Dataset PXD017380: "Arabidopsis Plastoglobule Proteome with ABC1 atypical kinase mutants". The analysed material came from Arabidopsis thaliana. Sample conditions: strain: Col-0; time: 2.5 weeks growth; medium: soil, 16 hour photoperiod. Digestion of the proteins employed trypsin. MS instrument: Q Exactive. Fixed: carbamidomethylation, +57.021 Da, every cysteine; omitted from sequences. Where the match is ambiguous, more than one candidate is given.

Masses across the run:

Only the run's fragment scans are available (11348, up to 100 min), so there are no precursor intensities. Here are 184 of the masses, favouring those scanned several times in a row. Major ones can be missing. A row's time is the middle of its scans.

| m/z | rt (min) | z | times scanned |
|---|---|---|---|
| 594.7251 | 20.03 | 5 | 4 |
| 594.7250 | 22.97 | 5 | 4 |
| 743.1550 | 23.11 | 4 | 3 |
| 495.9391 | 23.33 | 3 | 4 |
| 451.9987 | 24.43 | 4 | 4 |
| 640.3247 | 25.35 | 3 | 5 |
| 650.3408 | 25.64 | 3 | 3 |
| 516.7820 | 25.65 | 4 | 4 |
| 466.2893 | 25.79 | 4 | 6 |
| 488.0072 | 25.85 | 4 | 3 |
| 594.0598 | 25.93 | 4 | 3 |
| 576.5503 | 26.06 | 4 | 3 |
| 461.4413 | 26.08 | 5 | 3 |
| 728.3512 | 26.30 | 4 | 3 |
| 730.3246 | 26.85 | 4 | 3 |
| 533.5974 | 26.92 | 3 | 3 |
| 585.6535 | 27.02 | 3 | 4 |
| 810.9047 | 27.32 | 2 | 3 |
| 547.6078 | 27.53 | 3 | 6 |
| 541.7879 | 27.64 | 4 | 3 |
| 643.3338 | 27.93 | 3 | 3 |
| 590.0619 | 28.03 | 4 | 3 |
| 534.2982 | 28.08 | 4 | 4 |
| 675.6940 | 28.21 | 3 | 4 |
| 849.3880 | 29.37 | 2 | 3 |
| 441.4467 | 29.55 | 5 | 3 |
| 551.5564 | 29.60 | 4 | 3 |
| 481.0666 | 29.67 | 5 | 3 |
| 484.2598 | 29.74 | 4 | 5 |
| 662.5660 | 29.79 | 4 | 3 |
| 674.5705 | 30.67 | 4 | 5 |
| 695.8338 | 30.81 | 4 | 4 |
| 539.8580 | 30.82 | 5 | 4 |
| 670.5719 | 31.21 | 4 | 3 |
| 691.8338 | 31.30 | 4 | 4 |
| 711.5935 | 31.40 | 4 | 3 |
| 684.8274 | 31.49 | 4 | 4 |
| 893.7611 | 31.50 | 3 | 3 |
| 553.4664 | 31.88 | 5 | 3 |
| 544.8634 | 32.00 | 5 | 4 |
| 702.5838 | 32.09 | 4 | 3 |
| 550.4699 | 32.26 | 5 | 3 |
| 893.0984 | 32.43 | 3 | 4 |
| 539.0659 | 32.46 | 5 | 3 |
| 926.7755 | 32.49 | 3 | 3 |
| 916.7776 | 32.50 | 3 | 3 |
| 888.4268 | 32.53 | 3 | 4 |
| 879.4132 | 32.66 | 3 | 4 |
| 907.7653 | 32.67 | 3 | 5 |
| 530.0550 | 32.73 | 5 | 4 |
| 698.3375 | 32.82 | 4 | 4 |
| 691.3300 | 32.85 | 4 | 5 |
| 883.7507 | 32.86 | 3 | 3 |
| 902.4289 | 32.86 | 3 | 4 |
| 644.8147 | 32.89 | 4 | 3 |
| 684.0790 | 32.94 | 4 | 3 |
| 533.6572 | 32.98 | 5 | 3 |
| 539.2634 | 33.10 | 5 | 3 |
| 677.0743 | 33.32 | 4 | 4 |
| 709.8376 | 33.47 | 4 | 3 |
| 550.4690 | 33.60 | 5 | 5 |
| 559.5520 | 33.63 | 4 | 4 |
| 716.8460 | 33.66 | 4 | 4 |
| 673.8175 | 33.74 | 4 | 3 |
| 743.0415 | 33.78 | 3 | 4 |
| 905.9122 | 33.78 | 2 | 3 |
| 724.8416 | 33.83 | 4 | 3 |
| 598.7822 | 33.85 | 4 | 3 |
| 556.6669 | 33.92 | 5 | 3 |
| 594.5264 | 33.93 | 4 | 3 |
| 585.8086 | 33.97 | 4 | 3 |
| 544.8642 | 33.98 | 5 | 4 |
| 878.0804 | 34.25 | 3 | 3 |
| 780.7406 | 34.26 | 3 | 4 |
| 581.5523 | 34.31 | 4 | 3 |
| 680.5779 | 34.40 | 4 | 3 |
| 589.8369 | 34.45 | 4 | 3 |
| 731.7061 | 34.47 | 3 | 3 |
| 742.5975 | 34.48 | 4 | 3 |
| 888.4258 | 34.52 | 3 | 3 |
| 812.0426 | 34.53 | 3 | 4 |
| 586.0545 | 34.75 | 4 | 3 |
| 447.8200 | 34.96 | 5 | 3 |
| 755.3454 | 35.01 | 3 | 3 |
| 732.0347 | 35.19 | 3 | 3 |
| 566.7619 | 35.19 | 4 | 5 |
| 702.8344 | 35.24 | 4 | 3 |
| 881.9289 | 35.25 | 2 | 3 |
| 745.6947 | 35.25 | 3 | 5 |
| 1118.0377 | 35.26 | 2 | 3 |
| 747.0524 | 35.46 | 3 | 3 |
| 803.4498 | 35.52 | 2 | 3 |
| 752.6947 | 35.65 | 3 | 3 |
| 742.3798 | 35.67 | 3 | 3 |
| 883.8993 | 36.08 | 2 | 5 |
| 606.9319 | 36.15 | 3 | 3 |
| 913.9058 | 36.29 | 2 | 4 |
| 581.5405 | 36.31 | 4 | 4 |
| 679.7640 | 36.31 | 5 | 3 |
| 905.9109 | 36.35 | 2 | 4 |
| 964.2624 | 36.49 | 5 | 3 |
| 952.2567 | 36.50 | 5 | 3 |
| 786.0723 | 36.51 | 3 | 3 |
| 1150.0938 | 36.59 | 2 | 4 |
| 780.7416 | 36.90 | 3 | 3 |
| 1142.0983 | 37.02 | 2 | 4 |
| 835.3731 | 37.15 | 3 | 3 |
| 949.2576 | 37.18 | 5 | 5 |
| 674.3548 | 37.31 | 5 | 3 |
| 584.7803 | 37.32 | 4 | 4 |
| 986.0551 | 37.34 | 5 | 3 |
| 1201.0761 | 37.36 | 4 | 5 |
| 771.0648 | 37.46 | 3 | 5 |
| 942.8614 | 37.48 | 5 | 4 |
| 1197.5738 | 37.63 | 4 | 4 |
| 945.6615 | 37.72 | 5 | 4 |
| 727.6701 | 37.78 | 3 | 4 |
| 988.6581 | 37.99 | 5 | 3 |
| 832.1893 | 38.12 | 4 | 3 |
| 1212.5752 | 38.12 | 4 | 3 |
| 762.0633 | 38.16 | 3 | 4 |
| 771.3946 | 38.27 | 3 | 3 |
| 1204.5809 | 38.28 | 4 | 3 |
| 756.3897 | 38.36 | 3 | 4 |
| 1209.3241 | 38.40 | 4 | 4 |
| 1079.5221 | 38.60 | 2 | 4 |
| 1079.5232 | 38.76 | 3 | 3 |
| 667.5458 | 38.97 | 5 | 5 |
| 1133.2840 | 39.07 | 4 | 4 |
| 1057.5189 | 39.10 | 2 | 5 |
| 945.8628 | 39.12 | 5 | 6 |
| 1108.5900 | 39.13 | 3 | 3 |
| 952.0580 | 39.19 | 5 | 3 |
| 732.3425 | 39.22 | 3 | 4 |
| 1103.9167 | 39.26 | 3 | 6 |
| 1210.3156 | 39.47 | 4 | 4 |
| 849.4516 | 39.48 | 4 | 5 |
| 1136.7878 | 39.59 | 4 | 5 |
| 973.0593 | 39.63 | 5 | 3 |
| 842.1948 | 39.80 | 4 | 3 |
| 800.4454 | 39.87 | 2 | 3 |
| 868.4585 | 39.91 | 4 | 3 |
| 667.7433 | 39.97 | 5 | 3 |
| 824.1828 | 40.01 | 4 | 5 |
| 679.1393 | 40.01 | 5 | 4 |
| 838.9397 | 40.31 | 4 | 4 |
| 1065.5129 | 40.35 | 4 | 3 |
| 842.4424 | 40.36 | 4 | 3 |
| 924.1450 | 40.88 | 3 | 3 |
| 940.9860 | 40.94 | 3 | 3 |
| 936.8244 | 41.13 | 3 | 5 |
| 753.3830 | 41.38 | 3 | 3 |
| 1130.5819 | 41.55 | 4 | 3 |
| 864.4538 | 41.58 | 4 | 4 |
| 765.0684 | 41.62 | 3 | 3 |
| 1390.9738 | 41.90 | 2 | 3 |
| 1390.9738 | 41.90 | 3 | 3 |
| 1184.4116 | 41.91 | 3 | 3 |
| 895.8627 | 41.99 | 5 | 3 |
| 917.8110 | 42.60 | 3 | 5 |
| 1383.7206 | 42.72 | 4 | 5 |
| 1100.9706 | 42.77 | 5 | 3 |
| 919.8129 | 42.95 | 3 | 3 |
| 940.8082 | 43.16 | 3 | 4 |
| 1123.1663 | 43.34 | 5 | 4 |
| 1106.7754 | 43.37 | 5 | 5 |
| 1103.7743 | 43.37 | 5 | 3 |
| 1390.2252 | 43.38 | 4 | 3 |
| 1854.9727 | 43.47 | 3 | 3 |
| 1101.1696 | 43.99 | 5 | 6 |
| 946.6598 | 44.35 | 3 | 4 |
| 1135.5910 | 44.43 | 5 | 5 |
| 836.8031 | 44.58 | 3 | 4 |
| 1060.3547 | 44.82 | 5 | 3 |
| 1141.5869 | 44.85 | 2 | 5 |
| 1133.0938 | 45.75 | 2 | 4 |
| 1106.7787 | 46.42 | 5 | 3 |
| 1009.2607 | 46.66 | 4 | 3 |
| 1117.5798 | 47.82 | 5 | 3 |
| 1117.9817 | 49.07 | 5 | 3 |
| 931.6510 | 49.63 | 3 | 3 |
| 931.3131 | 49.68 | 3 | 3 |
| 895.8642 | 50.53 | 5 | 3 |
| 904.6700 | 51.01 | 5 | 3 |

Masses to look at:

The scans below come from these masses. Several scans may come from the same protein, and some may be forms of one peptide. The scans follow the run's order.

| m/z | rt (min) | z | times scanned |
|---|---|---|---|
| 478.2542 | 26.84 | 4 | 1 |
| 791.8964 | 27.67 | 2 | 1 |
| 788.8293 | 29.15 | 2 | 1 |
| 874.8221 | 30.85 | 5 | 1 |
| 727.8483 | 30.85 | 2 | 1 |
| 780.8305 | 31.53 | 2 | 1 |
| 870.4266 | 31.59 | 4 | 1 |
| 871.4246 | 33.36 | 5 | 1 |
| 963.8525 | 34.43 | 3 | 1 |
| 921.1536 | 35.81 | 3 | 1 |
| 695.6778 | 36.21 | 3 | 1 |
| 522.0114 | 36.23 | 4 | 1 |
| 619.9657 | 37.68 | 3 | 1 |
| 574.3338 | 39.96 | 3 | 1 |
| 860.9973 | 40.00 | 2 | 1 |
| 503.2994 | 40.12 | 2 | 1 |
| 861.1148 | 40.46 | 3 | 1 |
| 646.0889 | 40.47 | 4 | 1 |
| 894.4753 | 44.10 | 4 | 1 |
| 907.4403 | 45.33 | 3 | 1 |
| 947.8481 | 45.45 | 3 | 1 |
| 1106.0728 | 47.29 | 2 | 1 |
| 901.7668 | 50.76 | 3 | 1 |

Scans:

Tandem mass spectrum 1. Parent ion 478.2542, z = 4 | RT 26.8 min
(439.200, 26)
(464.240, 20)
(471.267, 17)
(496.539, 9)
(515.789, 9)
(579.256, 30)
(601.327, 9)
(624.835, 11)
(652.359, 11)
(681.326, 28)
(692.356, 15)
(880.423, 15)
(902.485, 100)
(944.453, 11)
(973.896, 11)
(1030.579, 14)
What each peak is:
mz,ion
464.240,y4
579.256,y5
692.356,y6
902.485,y8
1030.579,y9
515.789,y9²⁺
439.200,b4
681.326,b6
880.423,b8
601.327,b11-NH3²⁺
Leading candidate: HSVDEIAQKPIIDTSEK
Confidence in the match: 0.90

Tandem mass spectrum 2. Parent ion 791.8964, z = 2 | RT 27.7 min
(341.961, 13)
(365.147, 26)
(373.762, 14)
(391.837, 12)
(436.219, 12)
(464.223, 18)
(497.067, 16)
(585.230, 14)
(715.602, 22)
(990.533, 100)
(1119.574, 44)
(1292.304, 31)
What each peak is:
mz,ion
990.533,y9
1119.574,y10
365.147,b3
464.223,b4
436.219,a4
Leading candidate: SYNVEPLSSEAMKK
Confidence in the match: 0.60

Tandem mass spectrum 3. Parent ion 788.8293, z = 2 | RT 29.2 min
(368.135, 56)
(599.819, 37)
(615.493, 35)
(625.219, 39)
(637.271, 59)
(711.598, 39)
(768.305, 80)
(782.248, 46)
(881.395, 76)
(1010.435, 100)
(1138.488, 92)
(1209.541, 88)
What each peak is:
mz,ion
637.271,y5
768.305,y6
881.395,y7
1010.435,y8
1138.488,y9
1209.541,y10
368.135,b3
Leading candidate: GM[+15.9949]YAQELMSNCEK
Confidence in the match: 0.99

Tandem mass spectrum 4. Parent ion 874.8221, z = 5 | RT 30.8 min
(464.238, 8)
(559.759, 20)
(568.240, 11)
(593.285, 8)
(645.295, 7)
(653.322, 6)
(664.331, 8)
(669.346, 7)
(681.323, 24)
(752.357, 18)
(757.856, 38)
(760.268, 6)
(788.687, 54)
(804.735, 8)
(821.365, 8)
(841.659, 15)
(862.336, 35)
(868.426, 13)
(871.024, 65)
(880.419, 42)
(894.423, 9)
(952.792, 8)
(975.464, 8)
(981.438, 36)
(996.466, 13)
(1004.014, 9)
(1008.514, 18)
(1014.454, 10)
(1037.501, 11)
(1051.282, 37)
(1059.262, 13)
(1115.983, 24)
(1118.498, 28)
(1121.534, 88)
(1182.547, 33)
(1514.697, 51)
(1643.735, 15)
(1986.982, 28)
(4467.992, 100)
What each peak is:
mz,ion
464.238,y4
593.285,y5
894.423,y8
981.438,y9
1118.498,y10
559.759,y10²⁺
1514.697,y14
757.856,y14²⁺
1643.735,y15
1182.547,y21²⁺
788.687,y21³⁺
568.240,b5
681.323,b6
752.357,b7
880.419,b8
1008.514,b9
669.346,b18³⁺
871.024,precursor-H2O⁵⁺
Leading candidate: HSVDEIAQKPIIDTSEKNPM[+15.9949]ETFVEPEAVHSSVDESTEK as its M+1 isotope
Confidence in the match: 0.65
Other candidates: HSVDEIAQKPIIDTSEKN[+0.9840]PM[+15.9949]ETFVEPEAVHSSVDESTEK, probability 0.20
Deamidation and a 13C precursor both add about 1 Da.

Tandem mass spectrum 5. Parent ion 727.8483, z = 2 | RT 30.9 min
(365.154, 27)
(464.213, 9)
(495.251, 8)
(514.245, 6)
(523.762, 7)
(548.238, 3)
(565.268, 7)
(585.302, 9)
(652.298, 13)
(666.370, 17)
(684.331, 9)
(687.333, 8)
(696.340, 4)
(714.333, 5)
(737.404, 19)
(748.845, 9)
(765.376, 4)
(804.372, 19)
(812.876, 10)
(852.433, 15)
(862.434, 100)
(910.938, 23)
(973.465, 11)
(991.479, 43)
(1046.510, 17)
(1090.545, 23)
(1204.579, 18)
What each peak is:
mz,ion
565.268,y5
652.298,y6
765.376,y7
862.434,y8
991.479,y9
1090.545,y10
1204.579,y11
684.331,y12²⁺
464.213,b4
548.238,y5-NH3
973.465,y9-H2O
Leading candidate: SYNVEPLSSEAMK
Confidence in the match: 0.99

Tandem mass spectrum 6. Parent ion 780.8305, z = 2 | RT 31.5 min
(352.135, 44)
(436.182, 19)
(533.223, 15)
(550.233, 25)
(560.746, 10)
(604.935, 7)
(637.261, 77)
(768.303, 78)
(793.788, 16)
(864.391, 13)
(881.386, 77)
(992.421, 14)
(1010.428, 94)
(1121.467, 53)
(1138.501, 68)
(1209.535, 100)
Compared with scan 3, the neutral mass is about 16.00 Da lighter. Recurring here: scan 3's y5, y6, y7, y8, y9 and y10. Shifted by that mass: that scan's b3 to 352.135.
What each peak is:
mz,ion
436.182,y3
550.233,y4
637.261,y5
768.303,y6
881.386,y7
1010.428,y8
1138.501,y9
1209.535,y10
352.135,b3
992.421,y8-H2O
1121.467,y9-NH3
560.746,y9-H2O²⁺
533.223,b5-H2O
Leading candidate: GMYAQELMSNCEK
Confidence in the match: 0.99

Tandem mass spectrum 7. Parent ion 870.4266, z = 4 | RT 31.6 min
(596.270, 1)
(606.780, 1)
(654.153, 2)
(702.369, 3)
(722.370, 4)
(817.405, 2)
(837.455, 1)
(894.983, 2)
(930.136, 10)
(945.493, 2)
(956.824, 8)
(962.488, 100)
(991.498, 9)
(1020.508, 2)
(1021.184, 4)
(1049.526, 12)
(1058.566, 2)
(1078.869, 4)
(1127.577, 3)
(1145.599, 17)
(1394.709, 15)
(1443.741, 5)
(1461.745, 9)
What each peak is:
mz,ion
702.369,y6
817.405,y7
945.493,y8
1058.566,y9
1461.745,y13
837.455,y15²⁺
1145.599,y20²⁺
1394.709,y25²⁺
930.136,y25³⁺
962.488,y26³⁺
991.498,y27³⁺
1020.508,y28³⁺
1049.526,y29³⁺
1443.741,y13-H2O
722.370,y13-H2O²⁺
596.270,internal PPENSA
Leading candidate: SSASSSSPPENSAPEKFDLVSSTQLKDGSHVFR
Confidence in the match: 0.90

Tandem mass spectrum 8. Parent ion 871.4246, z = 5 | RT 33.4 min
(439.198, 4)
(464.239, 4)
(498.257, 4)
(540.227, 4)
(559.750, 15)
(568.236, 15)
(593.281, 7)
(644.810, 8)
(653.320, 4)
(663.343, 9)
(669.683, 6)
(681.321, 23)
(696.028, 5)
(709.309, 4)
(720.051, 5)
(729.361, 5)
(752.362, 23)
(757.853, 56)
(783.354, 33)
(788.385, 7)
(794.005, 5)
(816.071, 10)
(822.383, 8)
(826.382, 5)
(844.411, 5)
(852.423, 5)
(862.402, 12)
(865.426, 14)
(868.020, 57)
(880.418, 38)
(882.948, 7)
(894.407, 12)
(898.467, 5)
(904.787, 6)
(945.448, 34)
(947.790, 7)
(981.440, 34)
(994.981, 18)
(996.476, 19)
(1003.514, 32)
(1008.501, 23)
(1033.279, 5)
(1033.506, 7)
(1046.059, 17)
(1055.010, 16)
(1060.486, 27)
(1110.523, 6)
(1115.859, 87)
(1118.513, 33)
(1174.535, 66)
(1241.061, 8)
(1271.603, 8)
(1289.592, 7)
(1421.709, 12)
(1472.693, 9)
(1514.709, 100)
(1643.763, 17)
Compared with scan 1, the neutral mass is about 2443.10 Da heavier. Shared peaks include scan 1's b4, b6 and b8.
What each peak is:
mz,ion
464.239,y4
593.281,y5
894.407,y8
981.440,y9
1118.513,y10
559.750,y10²⁺
644.810,y12²⁺
1514.709,y14
757.853,y14²⁺
1643.763,y15
822.383,y15²⁺
945.448,y17²⁺
1060.486,y19²⁺
1174.535,y21²⁺
783.354,y21³⁺
1115.859,y30³⁺
439.198,b4
568.236,b5
681.321,b6
752.362,b7
880.418,b8
1008.501,b9
1003.514,b18²⁺
788.385,b21³⁺
862.402,b8-H2O
994.981,b18-NH3²⁺
852.423,a8
868.020,precursor-NH3⁵⁺
Leading candidate: HSVDEIAQKPIIDTSEKNPMETFVEPEAVHSSVDESTEK
Confidence in the match: 0.90

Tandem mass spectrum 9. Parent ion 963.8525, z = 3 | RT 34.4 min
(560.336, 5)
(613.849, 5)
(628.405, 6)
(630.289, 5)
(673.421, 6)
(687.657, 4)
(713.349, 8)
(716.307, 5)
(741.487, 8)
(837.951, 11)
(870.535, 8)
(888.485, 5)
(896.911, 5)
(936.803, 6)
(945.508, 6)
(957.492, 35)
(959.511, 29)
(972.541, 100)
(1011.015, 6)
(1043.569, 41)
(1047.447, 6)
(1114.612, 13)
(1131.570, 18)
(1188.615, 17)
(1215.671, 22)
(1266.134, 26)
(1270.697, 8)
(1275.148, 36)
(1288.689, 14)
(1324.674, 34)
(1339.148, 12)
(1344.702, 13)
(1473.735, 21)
What each peak is:
mz,ion
560.336,y5
673.421,y6
972.541,y9
1043.569,y10
1114.612,y11
1215.671,y12
1344.702,y13
1473.735,y14
1131.570,y21²⁺
1275.148,y24²⁺
1324.674,y25²⁺
628.405,b6
741.487,b7
870.535,b8
1288.689,b12
837.951,b15²⁺
959.511,b18²⁺
1266.134,b24²⁺
1270.697,b12-H2O
Leading candidate: KLVSSIIETSTEKEETAAPSDLSNVIK
Confidence in the match: 0.99

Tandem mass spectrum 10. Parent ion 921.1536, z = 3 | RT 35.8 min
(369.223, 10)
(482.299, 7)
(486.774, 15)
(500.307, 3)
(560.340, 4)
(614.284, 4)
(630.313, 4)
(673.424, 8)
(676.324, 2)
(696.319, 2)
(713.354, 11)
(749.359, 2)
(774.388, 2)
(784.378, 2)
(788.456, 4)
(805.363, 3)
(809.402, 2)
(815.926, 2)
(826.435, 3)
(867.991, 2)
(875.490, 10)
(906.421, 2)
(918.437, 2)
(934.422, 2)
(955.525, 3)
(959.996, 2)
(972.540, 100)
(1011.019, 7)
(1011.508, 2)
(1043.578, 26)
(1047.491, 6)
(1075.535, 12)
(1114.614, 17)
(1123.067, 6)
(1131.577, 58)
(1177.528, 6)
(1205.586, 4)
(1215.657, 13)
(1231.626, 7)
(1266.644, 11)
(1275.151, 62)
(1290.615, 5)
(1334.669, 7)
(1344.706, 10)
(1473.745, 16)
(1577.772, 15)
Relative to scan 9, this peptide measures about 128.10 Da lighter. Recurring here: that scan's y9, y10, y11, y12, y13, y14, y21²⁺ and y24²⁺. Moved by the same mass: that scan's b6 to 500.307 (b5 here).
What each peak is:
mz,ion
560.340,y5
673.424,y6
788.456,y7
875.490,y8
972.540,y9
486.774,y9²⁺
1043.578,y10
1114.614,y11
1215.657,y12
1344.706,y13
1473.745,y14
959.996,y18²⁺
1131.577,y21²⁺
1231.626,y23²⁺
1275.151,y24²⁺
500.307,b5
955.525,y9-NH3
1123.067,y21-NH3²⁺
1266.644,y24-NH3²⁺
482.299,b5-H2O
614.284,internal PSDLSN
Leading candidate: LVSSIIETSTEKEETAAPSDLSNVIK
Confidence in the match: 0.99

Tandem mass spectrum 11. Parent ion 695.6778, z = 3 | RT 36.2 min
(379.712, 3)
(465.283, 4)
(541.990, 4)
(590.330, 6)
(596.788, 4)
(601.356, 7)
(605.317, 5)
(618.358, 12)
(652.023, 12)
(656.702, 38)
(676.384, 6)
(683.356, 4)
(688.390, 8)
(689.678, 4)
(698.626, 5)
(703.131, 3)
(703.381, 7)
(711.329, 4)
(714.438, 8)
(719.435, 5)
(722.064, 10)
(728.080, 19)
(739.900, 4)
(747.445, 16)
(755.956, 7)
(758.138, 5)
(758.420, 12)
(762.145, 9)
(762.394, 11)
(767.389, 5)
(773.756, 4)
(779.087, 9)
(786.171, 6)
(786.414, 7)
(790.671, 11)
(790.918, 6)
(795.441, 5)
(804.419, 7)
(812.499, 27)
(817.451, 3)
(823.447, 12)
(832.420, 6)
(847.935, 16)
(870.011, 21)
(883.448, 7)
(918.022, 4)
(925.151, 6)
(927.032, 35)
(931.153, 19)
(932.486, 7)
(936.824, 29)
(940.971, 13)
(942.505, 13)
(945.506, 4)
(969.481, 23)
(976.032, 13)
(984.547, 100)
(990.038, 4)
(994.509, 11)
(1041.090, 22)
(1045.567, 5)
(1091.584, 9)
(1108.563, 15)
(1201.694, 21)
What each peak is:
mz,ion
703.381,y6
832.420,y7
945.506,y8
1108.563,y9
683.356,y11²⁺
739.900,y12²⁺
804.419,y13²⁺
847.935,y14²⁺
883.448,y15²⁺
940.971,y16²⁺
969.481,y17²⁺
689.678,precursor-H2O³⁺
Leading candidate: FGDASEIEKYLEAEEKAR
Confidence in the match: 0.90

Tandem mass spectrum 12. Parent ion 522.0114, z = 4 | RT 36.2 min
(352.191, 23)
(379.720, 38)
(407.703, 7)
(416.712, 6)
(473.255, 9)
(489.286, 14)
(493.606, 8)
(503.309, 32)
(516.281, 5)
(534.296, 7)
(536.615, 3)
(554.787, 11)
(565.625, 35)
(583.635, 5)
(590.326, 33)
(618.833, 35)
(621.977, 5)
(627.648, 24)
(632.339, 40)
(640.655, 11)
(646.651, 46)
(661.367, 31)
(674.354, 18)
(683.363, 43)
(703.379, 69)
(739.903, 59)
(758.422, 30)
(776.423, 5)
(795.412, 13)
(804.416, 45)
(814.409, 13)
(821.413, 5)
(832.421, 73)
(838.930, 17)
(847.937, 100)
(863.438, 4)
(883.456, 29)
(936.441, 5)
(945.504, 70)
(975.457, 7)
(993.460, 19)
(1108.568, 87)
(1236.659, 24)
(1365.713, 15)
Same neutral mass as scan 11, at another charge and at about the same time. Shared peaks include scan 11's y7, y8, y9, y11²⁺, y12²⁺, y13²⁺, y14²⁺ and y15²⁺.
What each peak is:
mz,ion
632.339,y5
703.379,y6
352.191,y6²⁺
832.421,y7
416.712,y7²⁺
945.504,y8
473.255,y8²⁺
1108.568,y9
554.787,y9²⁺
1236.659,y10
618.833,y10²⁺
1365.713,y11
683.363,y11²⁺
739.903,y12²⁺
493.606,y12³⁺
804.416,y13²⁺
536.615,y13³⁺
847.937,y14²⁺
565.625,y14³⁺
883.456,y15²⁺
627.648,y16³⁺
646.651,y17³⁺
814.409,y7-H2O
407.703,y7-H2O²⁺
674.354,y11-H2O²⁺
795.412,y13-H2O²⁺
838.930,y14-H2O²⁺
534.296,internal IEKY
Leading candidate: FGDASEIEKYLEAEEKAR
Confidence in the match: 0.99

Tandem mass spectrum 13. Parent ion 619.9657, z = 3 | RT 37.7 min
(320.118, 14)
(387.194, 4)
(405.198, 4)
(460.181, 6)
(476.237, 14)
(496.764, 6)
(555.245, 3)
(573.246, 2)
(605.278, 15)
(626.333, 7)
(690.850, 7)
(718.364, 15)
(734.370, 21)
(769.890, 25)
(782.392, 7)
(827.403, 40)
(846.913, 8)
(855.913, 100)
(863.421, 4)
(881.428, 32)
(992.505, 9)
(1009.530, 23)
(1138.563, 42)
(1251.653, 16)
Relative to scan 11, this peptide measures about 227.14 Da lighter. Moved by the same mass, divided by the ion's charge: scan 11's y6 to 476.237 (y4 here), y7 to 605.278 (y5 here), y8 to 718.364 (y6 here), y9 to 881.428 (y7 here), y12²⁺ to 626.333 (y10²⁺ here).
What each peak is:
mz,ion
405.198,y3
476.237,y4
605.278,y5
718.364,y6
881.428,y7
1009.530,y8
1138.563,y9
1251.653,y10
626.333,y10²⁺
690.850,y11²⁺
734.370,y12²⁺
769.890,y13²⁺
827.403,y14²⁺
855.913,y15²⁺
320.118,b3
387.194,y3-H2O
863.421,y7-H2O
992.505,y8-NH3
846.913,y15-H2O²⁺
460.181,b5-H2O
Leading candidate: FGDASEIEKYLEAEEK
Confidence in the match: 0.99

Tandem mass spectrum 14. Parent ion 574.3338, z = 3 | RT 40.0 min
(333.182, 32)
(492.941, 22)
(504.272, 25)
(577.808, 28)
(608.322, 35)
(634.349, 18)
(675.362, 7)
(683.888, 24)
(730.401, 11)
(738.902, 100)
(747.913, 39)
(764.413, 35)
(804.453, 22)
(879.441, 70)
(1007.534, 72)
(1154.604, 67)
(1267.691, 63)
What each peak is:
mz,ion
608.322,y4
764.413,y6
879.441,y7
1007.534,y8
504.272,y8²⁺
1154.604,y9
577.808,y9²⁺
1267.691,y10
634.349,y10²⁺
683.888,y11²⁺
747.913,y12²⁺
804.453,y13²⁺
738.902,y12-H2O²⁺
Leading candidate: LIQVLFKDGVFQWK
Confidence in the match: 0.99

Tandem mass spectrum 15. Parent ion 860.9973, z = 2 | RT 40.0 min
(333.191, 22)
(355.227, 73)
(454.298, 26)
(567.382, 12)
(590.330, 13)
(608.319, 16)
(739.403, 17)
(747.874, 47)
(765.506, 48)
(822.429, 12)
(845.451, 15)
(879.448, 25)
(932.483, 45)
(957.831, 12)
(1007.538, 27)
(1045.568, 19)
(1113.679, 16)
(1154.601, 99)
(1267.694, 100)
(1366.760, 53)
Same neutral mass as scan 14, at another charge and at about the same time. Shared peaks include that scan's y4, y7, y8, y9 and y10.
What each peak is:
mz,ion
333.191,y2
608.319,y4
879.448,y7
1007.538,y8
1154.601,y9
1267.694,y10
1366.760,y11
355.227,b3
454.298,b4
567.382,b5
1113.679,b10
739.403,y12-NH3²⁺
Leading candidate: LIQVLFKDGVFQWK
Confidence in the match: 0.99

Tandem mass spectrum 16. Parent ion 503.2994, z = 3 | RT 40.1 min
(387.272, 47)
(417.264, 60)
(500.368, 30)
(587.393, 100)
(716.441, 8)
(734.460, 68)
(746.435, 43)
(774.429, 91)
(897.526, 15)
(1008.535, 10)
What each peak is:
mz,ion
387.272,y3
587.393,y5
734.460,y6
897.526,y7
417.264,b3
774.429,b6
1008.535,b8
746.435,a6
Leading candidate: FRIPPYFSLVIR
Confidence in the match: 0.99

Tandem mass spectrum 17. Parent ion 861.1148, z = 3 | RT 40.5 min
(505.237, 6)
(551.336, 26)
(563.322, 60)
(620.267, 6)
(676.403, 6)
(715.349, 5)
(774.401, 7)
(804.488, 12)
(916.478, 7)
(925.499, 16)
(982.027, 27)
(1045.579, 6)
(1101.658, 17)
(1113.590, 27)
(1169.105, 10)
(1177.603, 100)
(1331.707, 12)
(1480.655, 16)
What each peak is:
mz,ion
563.322,y5
676.403,y6
804.488,y7
1101.658,y10
551.336,y10²⁺
1331.707,y12
925.499,y16²⁺
982.027,y17²⁺
1177.603,y20²⁺
1480.655,b12
916.478,y16-H2O²⁺
1169.105,y20-NH3²⁺
505.237,internal NFKD
Leading candidate: NIEDFLENFKDDPTVKIPGVYK
Confidence in the match: 0.90

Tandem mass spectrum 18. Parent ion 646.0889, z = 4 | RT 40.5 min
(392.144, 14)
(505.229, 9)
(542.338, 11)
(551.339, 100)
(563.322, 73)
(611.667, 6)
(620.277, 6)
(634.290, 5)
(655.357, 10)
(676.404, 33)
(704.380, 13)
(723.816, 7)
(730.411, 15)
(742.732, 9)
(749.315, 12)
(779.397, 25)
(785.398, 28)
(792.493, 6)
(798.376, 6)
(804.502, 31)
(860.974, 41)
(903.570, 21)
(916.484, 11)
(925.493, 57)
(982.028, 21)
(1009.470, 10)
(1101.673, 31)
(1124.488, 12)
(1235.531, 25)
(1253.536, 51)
Same neutral mass as scan 17, at another charge and at about the same time. Shared peaks include that scan's y5, y6, y7, y10, y10²⁺, y16²⁺ and y17²⁺.
What each peak is:
mz,ion
563.322,y5
676.404,y6
804.502,y7
903.570,y8
1101.673,y10
551.339,y10²⁺
730.411,y13²⁺
860.974,y15²⁺
925.493,y16²⁺
982.028,y17²⁺
785.398,y20³⁺
542.338,y10-H2O²⁺
916.484,y16-H2O²⁺
392.144,internal EDF
505.229,internal IEDF
Leading candidate: NIEDFLENFKDDPTVKIPGVYK
Confidence in the match: 0.90

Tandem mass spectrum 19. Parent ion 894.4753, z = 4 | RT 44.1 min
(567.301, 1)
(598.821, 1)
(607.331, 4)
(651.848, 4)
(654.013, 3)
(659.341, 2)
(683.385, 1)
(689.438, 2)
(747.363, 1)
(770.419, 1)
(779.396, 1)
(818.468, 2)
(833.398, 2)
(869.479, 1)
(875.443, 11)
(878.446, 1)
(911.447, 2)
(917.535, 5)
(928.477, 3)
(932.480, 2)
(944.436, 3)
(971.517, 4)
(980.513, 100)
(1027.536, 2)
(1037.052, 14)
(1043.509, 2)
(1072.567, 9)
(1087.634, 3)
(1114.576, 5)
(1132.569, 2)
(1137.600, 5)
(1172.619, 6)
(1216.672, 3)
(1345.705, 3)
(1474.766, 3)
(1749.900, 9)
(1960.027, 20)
What each peak is:
mz,ion
818.468,y7
917.535,y8
1087.634,y10
1216.672,y11
1345.705,y12
1474.766,y13
1749.900,y16
875.443,y16²⁺
1960.027,y18
980.513,y18²⁺
654.013,y18³⁺
1037.052,y19²⁺
1072.567,y20²⁺
1172.619,y22²⁺
659.341,b7
833.398,b9
1132.569,b12
779.396,y14-H2O²⁺
971.517,y18-H2O²⁺
928.477,b10-H2O
1027.536,b11-H2O
1114.576,b12-H2O
Leading candidate: SASVSNLSSIVSVAEAIPISSTEEEAVVEKEITAK
Confidence in the match: 0.90

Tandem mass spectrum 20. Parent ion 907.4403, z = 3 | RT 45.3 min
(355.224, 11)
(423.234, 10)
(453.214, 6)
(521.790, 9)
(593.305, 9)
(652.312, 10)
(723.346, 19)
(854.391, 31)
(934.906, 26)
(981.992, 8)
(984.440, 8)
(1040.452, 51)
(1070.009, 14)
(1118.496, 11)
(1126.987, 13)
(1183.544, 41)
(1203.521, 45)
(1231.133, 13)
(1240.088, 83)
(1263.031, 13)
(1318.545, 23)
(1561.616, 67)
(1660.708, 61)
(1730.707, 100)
What each peak is:
mz,ion
423.234,y3
652.312,y5
723.346,y6
854.391,y7
1040.452,y9
1203.521,y10
1318.545,y11
1561.616,y13
1660.708,y14
934.906,y16²⁺
984.440,y17²⁺
1126.987,y20²⁺
1183.544,y21²⁺
1240.088,y22²⁺
1118.496,y20-NH3²⁺
Leading candidate: QILIDAVVHAVNEDYGEMANDFTR
Confidence in the match: 0.99

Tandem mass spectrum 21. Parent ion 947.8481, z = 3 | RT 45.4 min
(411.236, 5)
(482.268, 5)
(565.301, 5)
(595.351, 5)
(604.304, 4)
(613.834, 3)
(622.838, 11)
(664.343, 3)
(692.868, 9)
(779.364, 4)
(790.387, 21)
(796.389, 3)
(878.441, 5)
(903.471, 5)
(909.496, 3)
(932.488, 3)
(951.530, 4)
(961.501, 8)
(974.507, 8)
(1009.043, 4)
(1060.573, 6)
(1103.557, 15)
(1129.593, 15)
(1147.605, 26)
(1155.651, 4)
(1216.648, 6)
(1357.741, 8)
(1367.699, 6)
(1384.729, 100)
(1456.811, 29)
What each peak is:
mz,ion
604.304,y6
790.387,y7
903.471,y8
974.507,y9
1103.557,y10
1216.648,y11
1384.729,y13
692.868,y13²⁺
961.501,b9
1060.573,b10
1147.605,b11
622.838,b12²⁺
1357.741,b13
1456.811,b14
1367.699,y13-NH3
1129.593,b11-H2O
565.301,b11-H2O²⁺
613.834,b12-H2O²⁺
595.351,internal PALEAI
Leading candidate: LGFLAKDTDVSPIVPALEAIWQNSAGK as its M+1 isotope
Confidence in the match: 0.90

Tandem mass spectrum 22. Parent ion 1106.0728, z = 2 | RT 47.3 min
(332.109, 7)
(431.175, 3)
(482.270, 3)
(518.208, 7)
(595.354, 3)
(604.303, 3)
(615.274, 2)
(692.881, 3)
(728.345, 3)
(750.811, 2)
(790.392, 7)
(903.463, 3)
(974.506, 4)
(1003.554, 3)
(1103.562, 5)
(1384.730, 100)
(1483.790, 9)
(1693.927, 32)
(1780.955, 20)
What each peak is:
mz,ion
604.303,y6
790.392,y7
903.463,y8
974.506,y9
1103.562,y10
1384.730,y13
1483.790,y14
1693.927,y16
1780.955,y17
332.109,b3
431.175,b4
518.208,b5
728.345,b7
Leading candidate: DTDVSPIVPALEAIWQNSAGK
Confidence in the match: 0.99

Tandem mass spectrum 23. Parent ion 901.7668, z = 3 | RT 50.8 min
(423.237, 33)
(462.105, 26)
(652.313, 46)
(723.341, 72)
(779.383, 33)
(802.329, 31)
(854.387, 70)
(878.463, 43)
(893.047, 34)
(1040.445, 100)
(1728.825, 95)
Compared with scan 20, the neutral mass is about 17.02 Da lighter. The peaks in common include that scan's y3, y5, y6, y7 and y9.
What each peak is:
mz,ion
423.237,y3
652.313,y5
723.341,y6
854.387,y7
1040.445,y9
Leading candidate: [-17.0265]-QILIDAVVHAVNEDYGEMANDFTR
Confidence in the match: 0.60

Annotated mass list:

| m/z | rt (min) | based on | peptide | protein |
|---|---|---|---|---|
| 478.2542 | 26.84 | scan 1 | HSVDEIAQKPIIDTSEK | At4g33500 |
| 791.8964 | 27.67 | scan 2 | SYNVEPLSSEAMKK (uncertain) | At4g33500, if the peptide is right |
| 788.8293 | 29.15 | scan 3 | GM[+15.9949]YAQELMSNCEK | At4g33500 |
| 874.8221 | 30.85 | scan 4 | HSVDEIAQKPIIDTSEKNPM[+15.9949]ETFVEPEAVHSSVDESTEK as its M+1 isotope (uncertain) | At4g33500 |
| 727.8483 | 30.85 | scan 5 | SYNVEPLSSEAMK | At4g33500 |
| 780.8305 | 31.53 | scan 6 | GMYAQELMSNCEK | At4g33500 |
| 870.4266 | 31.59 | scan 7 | SSASSSSPPENSAPEKFDLVSSTQLKDGSHVFR | At4g33500 |
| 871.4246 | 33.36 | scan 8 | HSVDEIAQKPIIDTSEKNPMETFVEPEAVHSSVDESTEK | At4g33500 |
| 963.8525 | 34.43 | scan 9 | KLVSSIIETSTEKEETAAPSDLSNVIK | At4g33500 |
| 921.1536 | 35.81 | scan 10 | LVSSIIETSTEKEETAAPSDLSNVIK | At4g33500 |
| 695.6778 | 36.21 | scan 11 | FGDASEIEKYLEAEEKAR | At4g33500 |
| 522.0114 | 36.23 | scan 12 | FGDASEIEKYLEAEEKAR | At4g33500 |
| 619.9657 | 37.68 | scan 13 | FGDASEIEKYLEAEEK | At4g33500 |
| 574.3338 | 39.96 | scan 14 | LIQVLFKDGVFQWK | ABC1K1 |
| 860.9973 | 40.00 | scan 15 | LIQVLFKDGVFQWK | ABC1K1 |
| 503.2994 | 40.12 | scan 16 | FRIPPYFSLVIR | At1g71810 |
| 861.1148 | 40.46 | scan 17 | NIEDFLENFKDDPTVKIPGVYK | ABC1K1 |
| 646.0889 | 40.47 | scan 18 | NIEDFLENFKDDPTVKIPGVYK | ABC1K1 |
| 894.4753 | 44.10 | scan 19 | SASVSNLSSIVSVAEAIPISSTEEEAVVEKEITAK | At4g33500 |
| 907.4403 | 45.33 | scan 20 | QILIDAVVHAVNEDYGEMANDFTR | ABC1K1 |
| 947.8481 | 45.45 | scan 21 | LGFLAKDTDVSPIVPALEAIWQNSAGK as its M+1 isotope | ABC1K1 |
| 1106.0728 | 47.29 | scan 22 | DTDVSPIVPALEAIWQNSAGK | ABC1K1 |
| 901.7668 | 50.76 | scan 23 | [-17.0265]-QILIDAVVHAVNEDYGEMANDFTR (uncertain) | ABC1K1, if the peptide is right |

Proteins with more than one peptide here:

- Scans 1, 3, 4, 5, 6, 7, 8, 9, 10, 11, 12, 13 and 19: 10 peptides of Probable protein phosphatase 2C 62 (At4g33500, Q93V88). These scans cover residues 55-105, 129-155, 186-233, 368-406 and 527-539 of its 724 residues. Scan 2 may belong here too.
- Scans 14, 15, 17, 18, 20, 21 and 22: 5 peptides of Protein ACTIVITY OF BC1 COMPLEX KINASE 1, chloroplastic (ABC1K1, Q8RWG1). These scans cover residues 324-345, 431-481 and 557-570 of its 682 residues. Scan 23 may belong here too.